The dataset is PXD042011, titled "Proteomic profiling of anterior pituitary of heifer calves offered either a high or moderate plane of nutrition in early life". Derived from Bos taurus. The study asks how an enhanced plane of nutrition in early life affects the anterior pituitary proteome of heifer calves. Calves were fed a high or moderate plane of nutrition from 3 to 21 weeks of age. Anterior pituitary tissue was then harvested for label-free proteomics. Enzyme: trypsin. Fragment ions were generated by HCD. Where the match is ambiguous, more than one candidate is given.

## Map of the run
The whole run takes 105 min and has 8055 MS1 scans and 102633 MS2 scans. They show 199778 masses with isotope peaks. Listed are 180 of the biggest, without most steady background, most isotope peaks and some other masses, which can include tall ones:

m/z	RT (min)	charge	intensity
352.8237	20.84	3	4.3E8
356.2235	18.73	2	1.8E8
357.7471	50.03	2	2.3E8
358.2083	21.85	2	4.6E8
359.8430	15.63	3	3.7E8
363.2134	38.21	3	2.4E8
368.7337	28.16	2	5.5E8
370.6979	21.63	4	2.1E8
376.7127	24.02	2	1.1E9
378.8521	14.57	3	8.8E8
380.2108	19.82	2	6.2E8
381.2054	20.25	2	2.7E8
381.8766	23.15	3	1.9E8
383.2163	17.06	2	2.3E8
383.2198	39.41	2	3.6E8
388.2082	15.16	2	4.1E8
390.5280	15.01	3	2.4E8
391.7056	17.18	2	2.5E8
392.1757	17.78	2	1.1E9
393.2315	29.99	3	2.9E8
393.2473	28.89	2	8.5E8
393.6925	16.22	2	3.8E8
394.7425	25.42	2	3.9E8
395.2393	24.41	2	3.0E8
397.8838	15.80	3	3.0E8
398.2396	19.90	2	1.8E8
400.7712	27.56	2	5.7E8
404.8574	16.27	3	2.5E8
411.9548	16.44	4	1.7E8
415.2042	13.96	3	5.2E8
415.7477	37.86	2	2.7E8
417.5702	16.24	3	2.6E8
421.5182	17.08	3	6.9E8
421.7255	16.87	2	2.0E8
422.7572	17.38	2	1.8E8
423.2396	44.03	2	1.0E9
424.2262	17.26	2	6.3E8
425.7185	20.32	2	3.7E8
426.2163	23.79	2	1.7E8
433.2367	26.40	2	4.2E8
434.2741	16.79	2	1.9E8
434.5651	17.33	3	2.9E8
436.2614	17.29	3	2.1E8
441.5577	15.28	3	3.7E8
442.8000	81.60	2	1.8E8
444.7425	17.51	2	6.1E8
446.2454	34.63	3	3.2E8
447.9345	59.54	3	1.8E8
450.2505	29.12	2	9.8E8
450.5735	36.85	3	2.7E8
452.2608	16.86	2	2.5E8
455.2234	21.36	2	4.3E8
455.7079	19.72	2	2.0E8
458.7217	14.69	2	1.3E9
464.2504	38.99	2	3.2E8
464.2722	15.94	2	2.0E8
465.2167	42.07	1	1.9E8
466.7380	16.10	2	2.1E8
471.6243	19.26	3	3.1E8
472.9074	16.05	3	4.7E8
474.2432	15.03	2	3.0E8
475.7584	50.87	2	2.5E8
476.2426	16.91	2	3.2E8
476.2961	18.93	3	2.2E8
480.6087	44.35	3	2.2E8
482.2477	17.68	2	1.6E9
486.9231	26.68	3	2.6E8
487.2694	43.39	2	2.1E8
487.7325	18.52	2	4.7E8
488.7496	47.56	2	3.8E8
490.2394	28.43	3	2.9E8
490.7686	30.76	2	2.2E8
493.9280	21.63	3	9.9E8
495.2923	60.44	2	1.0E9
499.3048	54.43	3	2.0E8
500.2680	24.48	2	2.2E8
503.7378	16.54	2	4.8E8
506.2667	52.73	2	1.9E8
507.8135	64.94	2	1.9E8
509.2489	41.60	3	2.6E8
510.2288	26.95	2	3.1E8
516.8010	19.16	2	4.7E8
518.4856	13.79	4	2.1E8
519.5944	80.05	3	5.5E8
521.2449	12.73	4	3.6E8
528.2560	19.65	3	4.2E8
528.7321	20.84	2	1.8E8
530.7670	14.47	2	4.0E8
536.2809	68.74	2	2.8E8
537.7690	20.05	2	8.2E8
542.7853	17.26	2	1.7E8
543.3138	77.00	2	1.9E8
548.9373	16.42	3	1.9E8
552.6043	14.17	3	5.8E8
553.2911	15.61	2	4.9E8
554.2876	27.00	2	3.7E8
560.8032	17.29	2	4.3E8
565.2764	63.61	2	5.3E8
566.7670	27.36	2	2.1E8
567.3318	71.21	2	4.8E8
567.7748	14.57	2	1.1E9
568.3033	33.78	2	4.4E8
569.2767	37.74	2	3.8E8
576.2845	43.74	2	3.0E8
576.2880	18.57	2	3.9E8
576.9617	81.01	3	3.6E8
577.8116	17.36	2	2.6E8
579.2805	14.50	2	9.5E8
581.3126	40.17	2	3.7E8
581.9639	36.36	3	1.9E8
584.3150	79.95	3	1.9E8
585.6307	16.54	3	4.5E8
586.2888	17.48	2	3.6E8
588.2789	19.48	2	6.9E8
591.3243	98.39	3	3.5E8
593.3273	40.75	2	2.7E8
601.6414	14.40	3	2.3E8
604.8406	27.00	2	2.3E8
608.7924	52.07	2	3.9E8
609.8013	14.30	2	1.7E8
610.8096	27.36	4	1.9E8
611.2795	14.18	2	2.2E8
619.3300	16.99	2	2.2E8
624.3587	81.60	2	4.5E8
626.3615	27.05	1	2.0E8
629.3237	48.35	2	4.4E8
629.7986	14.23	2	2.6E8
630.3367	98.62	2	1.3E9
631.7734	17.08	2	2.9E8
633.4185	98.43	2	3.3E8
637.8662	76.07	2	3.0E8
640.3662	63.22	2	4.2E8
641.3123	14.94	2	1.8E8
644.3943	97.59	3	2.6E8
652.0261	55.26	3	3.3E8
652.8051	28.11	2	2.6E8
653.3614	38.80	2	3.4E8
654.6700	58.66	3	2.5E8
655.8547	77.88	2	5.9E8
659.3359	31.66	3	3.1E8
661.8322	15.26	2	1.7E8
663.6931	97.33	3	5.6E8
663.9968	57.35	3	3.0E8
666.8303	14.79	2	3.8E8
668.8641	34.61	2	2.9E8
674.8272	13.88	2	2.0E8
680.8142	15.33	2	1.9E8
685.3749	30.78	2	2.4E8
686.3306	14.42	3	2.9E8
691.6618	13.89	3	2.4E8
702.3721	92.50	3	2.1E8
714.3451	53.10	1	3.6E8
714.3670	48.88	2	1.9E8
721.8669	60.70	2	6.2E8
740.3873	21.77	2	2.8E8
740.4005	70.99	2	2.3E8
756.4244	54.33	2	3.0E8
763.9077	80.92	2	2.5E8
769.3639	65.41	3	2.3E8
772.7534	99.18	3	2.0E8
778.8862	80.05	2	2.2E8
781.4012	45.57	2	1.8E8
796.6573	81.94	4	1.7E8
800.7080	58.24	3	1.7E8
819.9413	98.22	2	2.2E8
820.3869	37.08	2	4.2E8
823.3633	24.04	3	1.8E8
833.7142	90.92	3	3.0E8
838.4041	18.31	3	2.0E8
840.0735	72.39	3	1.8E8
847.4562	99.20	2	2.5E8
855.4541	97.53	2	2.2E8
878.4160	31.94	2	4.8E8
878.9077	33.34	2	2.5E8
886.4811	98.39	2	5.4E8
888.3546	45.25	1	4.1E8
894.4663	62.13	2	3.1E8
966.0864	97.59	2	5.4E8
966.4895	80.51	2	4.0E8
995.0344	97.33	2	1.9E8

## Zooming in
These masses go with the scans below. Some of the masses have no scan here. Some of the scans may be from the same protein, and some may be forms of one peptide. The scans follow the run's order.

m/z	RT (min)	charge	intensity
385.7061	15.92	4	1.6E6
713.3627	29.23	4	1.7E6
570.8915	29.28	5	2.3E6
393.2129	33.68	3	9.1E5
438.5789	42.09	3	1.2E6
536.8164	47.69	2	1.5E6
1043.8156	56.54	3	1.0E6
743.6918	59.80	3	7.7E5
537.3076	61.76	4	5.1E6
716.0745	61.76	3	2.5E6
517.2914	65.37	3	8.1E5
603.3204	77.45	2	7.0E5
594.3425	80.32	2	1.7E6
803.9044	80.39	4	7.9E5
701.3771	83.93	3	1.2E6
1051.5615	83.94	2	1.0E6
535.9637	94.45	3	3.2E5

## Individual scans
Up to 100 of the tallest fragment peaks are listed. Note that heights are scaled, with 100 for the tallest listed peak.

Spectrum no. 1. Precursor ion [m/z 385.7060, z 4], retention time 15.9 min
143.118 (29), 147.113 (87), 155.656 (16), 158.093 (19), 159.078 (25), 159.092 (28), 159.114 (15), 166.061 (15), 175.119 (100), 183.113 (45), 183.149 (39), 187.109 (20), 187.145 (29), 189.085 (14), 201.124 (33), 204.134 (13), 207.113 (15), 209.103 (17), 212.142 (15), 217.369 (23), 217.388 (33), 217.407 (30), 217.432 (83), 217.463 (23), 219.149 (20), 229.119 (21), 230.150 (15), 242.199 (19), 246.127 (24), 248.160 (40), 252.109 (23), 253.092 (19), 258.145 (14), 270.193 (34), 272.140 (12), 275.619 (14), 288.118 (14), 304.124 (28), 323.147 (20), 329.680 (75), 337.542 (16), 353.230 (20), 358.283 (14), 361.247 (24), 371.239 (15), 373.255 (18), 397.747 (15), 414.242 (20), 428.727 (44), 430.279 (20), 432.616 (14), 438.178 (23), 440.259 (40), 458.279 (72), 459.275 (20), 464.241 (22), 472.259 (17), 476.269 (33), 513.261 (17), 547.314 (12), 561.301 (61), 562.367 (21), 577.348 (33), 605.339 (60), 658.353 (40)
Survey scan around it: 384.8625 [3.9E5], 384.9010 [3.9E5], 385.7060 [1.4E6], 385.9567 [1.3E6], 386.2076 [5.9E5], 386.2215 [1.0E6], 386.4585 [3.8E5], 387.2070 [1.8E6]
Potential peptides:
1) RLTSFHNAHDLTK - high, 99%
Interpreted peaks: 147.113 (y1), 230.150 (y2-H2O), 242.199 (a2), 248.160 (y2), 270.193 (b2), 323.147 (int(HNA)), 353.230 (b3-H2O), 361.247 (y3), 371.239 (b3), 428.727 (b7(2+)), 430.279 (a4), 440.259 (b4-H2O), 458.279 (b4), 464.241 (b8(2+)), 476.269 (y4), 577.348 (a5), 605.339 (b5)

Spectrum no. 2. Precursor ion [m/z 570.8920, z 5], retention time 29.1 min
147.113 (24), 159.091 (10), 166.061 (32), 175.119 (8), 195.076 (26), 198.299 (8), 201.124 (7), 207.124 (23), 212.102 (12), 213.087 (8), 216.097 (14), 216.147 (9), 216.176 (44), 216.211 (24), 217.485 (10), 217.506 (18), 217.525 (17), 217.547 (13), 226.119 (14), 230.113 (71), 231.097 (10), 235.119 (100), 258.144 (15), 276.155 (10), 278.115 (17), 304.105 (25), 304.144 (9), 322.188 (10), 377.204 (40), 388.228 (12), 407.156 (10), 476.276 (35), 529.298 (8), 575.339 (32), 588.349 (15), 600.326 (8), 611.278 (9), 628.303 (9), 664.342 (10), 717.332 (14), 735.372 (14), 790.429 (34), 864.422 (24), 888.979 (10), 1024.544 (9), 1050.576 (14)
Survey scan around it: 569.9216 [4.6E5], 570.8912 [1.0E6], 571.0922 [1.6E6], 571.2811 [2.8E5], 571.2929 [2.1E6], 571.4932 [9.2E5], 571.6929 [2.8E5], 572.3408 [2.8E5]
Potential peptides:
1) TQPHPGAEQQPQQHHVFISQVVTEK - fairly high, 90%
Interpreted peaks: 147.113 (y1), 212.102 (b2-H2O), 213.087 (b2-NH3), 226.119 (int(PGA)), 230.113 (b2), 258.144 (y2-H2O), 276.155 (y2), 377.204 (y3), 476.276 (y4), 575.339 (y5), 611.278 (int(PGAEQQ)), 790.429 (y7), 888.979 (y15(2+)), 1050.576 (y9)

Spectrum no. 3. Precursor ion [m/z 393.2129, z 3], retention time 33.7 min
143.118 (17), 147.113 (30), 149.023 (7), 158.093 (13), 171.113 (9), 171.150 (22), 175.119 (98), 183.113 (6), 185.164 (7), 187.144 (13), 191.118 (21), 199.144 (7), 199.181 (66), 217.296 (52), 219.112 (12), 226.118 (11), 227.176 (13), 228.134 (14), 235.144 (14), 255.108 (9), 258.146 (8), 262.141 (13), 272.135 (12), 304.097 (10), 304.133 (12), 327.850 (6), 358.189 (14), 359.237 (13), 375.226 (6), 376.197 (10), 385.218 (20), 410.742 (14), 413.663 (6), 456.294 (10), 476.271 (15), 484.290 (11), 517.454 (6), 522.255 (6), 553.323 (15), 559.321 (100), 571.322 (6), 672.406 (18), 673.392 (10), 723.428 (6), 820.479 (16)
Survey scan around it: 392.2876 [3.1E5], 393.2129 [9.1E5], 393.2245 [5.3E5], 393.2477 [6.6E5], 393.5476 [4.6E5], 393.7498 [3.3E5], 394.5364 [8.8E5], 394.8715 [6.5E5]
Potential peptides:
1) DRIVSMTLDK - high, 99%
Interpreted peaks: 147.113 (y1), 255.108 (b2-NH3), 262.141 (y2), 272.135 (b2), 375.226 (y3), 385.218 (b3), 456.294 (a4), 476.271 (y4), 484.290 (b4), 571.322 (b5)

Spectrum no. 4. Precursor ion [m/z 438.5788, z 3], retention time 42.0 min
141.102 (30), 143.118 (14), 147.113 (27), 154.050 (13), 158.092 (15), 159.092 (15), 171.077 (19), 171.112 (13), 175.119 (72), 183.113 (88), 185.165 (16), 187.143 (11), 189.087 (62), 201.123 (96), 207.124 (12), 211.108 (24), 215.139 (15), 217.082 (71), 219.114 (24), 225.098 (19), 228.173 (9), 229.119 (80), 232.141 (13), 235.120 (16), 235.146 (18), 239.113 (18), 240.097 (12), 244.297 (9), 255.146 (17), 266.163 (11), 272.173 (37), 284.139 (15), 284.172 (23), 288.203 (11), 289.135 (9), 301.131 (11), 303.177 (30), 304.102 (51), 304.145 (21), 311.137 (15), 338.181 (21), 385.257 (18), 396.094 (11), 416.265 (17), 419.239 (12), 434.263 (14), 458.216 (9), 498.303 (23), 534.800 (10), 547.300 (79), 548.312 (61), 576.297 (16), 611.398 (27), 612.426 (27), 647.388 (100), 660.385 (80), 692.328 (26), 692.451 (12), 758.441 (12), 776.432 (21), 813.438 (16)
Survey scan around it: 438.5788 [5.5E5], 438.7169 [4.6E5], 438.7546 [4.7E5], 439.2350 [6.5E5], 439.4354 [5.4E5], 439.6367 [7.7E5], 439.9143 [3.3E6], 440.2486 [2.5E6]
Potential peptides:
1) EVQQAFLTLHK - high, 99%
Interpreted peaks: 147.113 (y1), 201.123 (a2), 211.108 (b2-H2O), 229.119 (b2), 266.163 (y2-H2O), 284.172 (y2), 498.303 (y4), 534.800 (y9-NH3(2+))

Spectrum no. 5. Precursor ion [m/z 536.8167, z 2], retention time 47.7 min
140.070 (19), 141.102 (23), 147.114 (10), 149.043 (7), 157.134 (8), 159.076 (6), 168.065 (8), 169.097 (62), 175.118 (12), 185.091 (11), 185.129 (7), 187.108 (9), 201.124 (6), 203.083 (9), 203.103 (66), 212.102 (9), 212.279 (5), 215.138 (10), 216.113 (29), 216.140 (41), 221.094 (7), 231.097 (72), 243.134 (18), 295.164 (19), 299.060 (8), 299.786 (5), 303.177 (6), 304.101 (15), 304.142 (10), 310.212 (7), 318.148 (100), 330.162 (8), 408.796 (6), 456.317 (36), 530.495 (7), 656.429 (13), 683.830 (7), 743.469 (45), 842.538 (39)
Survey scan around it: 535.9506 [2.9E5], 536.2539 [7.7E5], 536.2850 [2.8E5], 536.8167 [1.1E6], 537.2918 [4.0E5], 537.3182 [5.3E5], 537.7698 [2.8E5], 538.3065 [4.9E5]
Potential peptides:
1) TEVSSLPLVK - high, 99%
Interpreted peaks: 147.114 (y1), 203.103 (a2), 231.097 (b2), 310.212 (int(PLV)), 330.162 (b3), 456.317 (y4), 656.429 (y6), 743.469 (y7), 842.538 (y8)

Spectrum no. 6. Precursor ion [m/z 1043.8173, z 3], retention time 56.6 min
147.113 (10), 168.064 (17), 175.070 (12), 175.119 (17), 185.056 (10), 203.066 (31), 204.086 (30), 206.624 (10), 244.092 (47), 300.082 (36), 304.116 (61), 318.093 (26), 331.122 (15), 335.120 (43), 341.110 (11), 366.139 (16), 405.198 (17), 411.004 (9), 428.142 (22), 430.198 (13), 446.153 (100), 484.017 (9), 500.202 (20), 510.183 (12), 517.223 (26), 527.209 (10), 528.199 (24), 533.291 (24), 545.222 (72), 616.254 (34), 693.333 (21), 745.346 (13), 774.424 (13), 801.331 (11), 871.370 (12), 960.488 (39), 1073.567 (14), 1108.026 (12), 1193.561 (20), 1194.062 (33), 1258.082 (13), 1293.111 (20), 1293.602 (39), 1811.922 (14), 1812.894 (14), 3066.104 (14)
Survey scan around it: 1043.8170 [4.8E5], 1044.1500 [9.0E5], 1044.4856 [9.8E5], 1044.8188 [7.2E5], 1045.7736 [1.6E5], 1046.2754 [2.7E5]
Potential peptides:
1) DSDQVAQGDGEESPAAEEQLLGEQIKEEK - high, 99%
Interpreted peaks: 147.113 (y1), 175.070 (a2), 185.056 (b2-H2O), 203.066 (b2), 244.092 (int(DQ)), 300.082 (b3-H2O), 318.093 (b3), 331.122 (int(SDQ)), 405.198 (y3), 428.142 (b4-H2O), 446.153 (b4), 517.223 (a5), 527.209 (b5-H2O), 528.199 (b5-NH3), 533.291 (y4), 545.222 (b5), 616.254 (b6), 774.424 (y6), 801.331 (b8), 960.488 (y8), 1073.567 (y9), 1193.561 (y22(2+)), 1194.062 (y22(2+) iso1), 1293.111 (y24(2+)), 1293.602 (y24(2+) iso1), 1811.922 (y16)

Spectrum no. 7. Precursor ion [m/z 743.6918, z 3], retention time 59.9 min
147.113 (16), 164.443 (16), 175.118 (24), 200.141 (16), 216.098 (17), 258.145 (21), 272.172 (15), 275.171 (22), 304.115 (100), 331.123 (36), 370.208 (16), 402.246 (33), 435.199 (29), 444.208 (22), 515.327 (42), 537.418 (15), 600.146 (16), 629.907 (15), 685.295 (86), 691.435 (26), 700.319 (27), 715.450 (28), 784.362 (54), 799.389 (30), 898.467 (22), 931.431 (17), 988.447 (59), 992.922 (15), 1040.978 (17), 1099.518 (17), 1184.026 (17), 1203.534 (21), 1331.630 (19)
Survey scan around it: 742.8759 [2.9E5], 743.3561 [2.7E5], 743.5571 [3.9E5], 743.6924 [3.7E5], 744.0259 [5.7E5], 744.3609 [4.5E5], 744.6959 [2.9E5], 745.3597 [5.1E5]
Potential peptides:
1) SDQLQQVVQSQGFVSYC[Carbamidomethyl]QK - high, 99%
Interpreted peaks: 147.113 (y1), 216.098 (int(QS)), 258.145 (y2-NH3), 275.171 (y2), 331.123 (b3), 370.208 (int(QLQ)), 435.199 (y3), 444.208 (b4), 685.295 (y5), 700.319 (b6), 784.362 (y6), 799.389 (b7), 898.467 (b8), 931.431 (y7), 988.447 (y8), 1203.534 (y10)

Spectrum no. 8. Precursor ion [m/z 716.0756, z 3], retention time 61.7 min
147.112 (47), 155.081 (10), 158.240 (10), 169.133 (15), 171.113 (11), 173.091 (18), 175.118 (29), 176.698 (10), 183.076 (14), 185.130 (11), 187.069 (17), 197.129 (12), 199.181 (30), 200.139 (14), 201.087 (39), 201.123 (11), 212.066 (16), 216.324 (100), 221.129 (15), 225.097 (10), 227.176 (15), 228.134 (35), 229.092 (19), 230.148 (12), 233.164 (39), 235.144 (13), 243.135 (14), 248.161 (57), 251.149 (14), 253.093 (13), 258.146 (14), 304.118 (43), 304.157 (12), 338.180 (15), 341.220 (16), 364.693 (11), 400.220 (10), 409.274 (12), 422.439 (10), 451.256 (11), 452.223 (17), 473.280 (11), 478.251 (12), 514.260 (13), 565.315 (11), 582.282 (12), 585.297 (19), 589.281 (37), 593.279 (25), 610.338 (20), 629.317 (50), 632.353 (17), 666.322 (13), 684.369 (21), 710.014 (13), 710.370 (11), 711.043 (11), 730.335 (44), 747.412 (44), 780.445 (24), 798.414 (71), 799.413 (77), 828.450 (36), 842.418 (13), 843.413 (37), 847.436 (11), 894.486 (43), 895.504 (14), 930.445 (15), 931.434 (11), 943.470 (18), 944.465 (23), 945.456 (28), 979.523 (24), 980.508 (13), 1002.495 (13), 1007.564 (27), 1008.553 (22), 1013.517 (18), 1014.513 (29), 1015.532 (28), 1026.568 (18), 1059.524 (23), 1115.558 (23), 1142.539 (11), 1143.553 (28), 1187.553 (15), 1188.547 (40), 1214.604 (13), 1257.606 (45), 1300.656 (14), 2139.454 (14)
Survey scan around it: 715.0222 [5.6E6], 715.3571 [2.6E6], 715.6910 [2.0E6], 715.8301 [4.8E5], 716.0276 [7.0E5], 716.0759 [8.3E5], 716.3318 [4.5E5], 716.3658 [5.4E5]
Potential peptides:
1) LREQTLSPTIINGLHNIAR - fairly high, 90%
Interpreted peaks: 175.118 (y1), 473.280 (y4), 610.338 (y5), 780.445 (y7), 828.450 (b7), 894.486 (y8), 1007.564 (y9), 1008.553 (b9-H2O), 1026.568 (b9)
Probably co-isolated: ERVEAVNMAEGIIHDTETK, charge 3, m/z 714.69; its peaks: 147.112 (y1), 248.161 (y2), 478.251 (y4), 514.260 (b4), 585.297 (b5), 593.279 (y5), 684.369 (b6), 730.335 (y6), 843.413 (y7), 1013.517 (y9)

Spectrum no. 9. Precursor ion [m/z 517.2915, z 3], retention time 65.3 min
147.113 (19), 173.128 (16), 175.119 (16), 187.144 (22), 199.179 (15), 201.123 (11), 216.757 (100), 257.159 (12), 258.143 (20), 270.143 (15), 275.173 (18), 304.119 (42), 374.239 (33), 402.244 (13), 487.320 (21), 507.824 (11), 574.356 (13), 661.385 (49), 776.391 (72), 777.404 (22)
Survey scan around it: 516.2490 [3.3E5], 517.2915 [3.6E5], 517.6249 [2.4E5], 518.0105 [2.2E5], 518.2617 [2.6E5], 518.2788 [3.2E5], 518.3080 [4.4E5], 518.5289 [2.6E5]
Potential peptides:
1) LYRLDDLSSIVQK - high, 99%
Interpreted peaks: 147.113 (y1), 173.128 (int(LS-CO)), 201.123 (int(LS)), 257.159 (y2-H2O), 258.143 (y2-NH3), 275.173 (y2), 374.239 (y3), 487.320 (y4), 574.356 (y5), 661.385 (y6), 776.391 (b6)

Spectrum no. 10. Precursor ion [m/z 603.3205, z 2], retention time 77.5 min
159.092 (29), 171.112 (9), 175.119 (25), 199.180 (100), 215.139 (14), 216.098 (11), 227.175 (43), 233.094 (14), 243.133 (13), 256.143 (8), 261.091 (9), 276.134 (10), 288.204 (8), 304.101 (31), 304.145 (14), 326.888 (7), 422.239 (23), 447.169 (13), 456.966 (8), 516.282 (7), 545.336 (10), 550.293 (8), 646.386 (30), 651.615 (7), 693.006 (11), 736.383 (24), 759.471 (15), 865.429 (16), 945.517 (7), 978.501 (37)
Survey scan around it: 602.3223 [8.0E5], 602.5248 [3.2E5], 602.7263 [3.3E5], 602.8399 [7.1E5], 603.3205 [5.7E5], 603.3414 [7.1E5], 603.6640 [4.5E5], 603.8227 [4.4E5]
Potential peptides:
1) MEWLTSAVLR - high, 99%
Interpreted peaks: 159.092 (Imm-W), 175.119 (y1), 233.094 (a2), 261.091 (b2), 288.204 (y2), 447.169 (b3), 545.336 (y5), 646.386 (y6), 759.471 (y7)

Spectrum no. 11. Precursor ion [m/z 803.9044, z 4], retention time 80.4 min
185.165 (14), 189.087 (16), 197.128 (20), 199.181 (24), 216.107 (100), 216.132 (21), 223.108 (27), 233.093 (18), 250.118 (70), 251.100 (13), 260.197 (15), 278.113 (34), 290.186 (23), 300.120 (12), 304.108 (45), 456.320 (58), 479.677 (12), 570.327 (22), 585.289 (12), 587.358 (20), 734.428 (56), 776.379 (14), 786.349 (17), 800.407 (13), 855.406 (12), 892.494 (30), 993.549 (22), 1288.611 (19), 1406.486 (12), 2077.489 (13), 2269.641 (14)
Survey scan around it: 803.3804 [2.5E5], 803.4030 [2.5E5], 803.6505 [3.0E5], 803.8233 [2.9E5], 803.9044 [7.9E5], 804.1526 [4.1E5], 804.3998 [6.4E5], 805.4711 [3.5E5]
Potential peptides:
1) NYSEGLTIHTHIVSTSNFSETSAFMPVLK at M+2 - fairly high, 90%
Interpreted peaks: 189.087 (int(ST)), 197.128 (int(PV)), 223.108 (int(YS-CO)), 233.093 (int(YS-H2O)), 250.118 (a2), 251.100 (int(YS)), 260.197 (y2), 278.113 (b2), 456.320 (y4), 570.327 (y5-NH3), 587.358 (y5), 734.428 (y6), 892.494 (y8), 993.549 (y9)

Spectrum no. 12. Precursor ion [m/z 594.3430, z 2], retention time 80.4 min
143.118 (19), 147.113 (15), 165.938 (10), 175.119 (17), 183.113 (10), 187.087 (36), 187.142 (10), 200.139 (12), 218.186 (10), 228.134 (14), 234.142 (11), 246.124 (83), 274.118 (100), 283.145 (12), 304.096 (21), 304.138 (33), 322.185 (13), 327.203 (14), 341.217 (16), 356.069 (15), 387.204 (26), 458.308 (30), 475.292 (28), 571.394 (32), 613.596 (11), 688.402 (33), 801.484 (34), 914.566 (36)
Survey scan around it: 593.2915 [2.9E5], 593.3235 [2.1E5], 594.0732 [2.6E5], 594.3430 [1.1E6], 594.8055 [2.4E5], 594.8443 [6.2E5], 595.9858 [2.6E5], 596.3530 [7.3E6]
Potential peptides:
1) SWLLNVIQSK - high, 99%
Interpreted peaks: 147.113 (y1), 200.139 (int(LN-CO)), 228.134 (int(LN)), 234.142 (y2), 246.124 (a2), 274.118 (b2), 327.203 (int(LNV)), 341.217 (int(LLN)), 387.204 (b3), 475.292 (y4), 688.402 (y6), 801.484 (y7), 914.566 (y8)

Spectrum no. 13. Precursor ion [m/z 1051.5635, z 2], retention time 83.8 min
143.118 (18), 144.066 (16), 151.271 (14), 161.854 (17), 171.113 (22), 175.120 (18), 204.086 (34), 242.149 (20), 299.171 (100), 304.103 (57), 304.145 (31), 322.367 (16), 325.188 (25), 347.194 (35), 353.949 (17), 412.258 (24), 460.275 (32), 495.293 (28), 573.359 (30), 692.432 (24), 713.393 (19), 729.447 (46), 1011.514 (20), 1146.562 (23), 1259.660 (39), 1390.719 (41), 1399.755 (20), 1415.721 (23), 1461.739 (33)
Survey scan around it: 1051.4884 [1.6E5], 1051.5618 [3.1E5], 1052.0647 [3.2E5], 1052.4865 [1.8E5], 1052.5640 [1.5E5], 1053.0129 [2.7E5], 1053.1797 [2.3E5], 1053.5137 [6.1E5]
Potential peptides:
1) AVQLTQAMDTNTVGVLLAEK - high, 99%
Interpreted peaks: 143.118 (a2), 171.113 (b2), 242.149 (int(QL)), 299.171 (b3), 347.194 (y3), 412.258 (b4), 460.275 (y4), 495.293 (b5-H2O), 573.359 (y5), 729.447 (y7), 1259.660 (y12), 1390.719 (y13), 1461.739 (y14)

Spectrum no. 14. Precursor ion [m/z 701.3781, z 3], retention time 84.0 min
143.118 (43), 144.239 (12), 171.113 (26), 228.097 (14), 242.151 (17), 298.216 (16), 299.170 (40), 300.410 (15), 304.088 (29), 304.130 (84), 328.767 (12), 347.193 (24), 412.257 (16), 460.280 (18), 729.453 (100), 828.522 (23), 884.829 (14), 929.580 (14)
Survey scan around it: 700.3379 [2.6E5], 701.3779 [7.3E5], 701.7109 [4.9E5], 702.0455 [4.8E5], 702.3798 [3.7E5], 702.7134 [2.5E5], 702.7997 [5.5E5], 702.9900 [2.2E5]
The same neutral mass as scan 13, at another charge and at about the same time. Recurring here: scan 13's b2, b3, b4, y3, y4 and y7.
Potential peptides:
1) AVQLTQAMDTNTVGVLLAEK - fairly high, 90%
Interpreted peaks: 143.118 (a2), 171.113 (b2), 242.151 (int(QL)), 298.216 (int(LLA)), 299.170 (b3), 347.193 (y3), 412.257 (b4), 460.280 (y4), 729.453 (y7), 828.522 (y8), 929.580 (y9)

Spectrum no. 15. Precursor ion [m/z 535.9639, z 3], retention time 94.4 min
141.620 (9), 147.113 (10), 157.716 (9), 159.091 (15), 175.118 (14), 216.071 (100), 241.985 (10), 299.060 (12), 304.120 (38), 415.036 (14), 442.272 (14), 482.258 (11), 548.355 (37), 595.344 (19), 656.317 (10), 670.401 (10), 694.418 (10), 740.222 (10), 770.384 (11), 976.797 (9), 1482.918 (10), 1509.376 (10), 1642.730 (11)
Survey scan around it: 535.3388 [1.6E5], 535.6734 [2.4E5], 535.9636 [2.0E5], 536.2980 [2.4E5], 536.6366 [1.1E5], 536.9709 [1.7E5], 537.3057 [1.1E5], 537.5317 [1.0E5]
Potential peptides:
1) NWREALAAVLTYAK - fairly high, 90%
Interpreted peaks: 147.113 (y1), 159.091 (Imm-W), 482.258 (y4), 595.344 (y5), 694.418 (y6), 770.384 (b6)

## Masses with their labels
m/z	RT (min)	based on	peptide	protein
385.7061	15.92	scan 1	RLTSFHNAHDLTK	a variant or close relative of STAG2
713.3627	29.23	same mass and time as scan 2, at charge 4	TQPHPGAEQQPQQHHVFISQVVTEK	SEC31A
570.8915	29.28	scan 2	TQPHPGAEQQPQQHHVFISQVVTEK	SEC31A
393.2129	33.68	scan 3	DRIVSMTLDK	STAG2
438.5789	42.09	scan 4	EVQQAFLTLHK	FTO
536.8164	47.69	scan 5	TEVSSLPLVK	LARP7
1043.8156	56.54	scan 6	DSDQVAQGDGEESPAAEEQLLGEQIKEEK	SEC31A
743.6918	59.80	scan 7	SDQLQQVVQSQGFVSYC[Carbamidomethyl]QK	SEC31A
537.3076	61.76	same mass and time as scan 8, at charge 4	LREQTLSPTIINGLHNIAR	SEC31A
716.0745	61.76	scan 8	LREQTLSPTIINGLHNIAR	SEC31A
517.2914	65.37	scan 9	LYRLDDLSSIVQK	NXF1
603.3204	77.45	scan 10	MEWLTSAVLR	FTO
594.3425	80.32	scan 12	SWLLNVIQSK	NXF1
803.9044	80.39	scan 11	NYSEGLTIHTHIVSTSNFSETSAFMPVLK at M+2	SEC31A
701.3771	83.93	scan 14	AVQLTQAMDTNTVGVLLAEK	SEC31A
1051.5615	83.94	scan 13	AVQLTQAMDTNTVGVLLAEK	SEC31A
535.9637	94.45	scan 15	NWREALAAVLTYAK	SEC31A

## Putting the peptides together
- Scans 1 and 3: 2 peptides of Cohesin subunit SA (STAG2, G3X6R3) or of its close relatives.
- Scans 2, 6, 7, 8, 11, 13, 14 and 15: 7 peptides of Protein transport protein Sec31A (SEC31A, A0AAA9SZZ0). These scans cover residues 412-436, 442-460, 520-548, 648-661, 730-749, 1190-1208 and 1214-1242 of its 1253 residues.
- Scans 4 and 10: 2 peptides of Alpha-ketoglutarate-dependent dioxygenase FTO (FTO, A0AAA9TZA6). These scans cover residues 110-120 and 456-465 of its 551 residues.
- Scans 9 and 12: 2 peptides of Nuclear RNA export factor 1 (NXF1, Q1RMS5). These scans cover residues 134-143 and 278-290 of its 620 residues.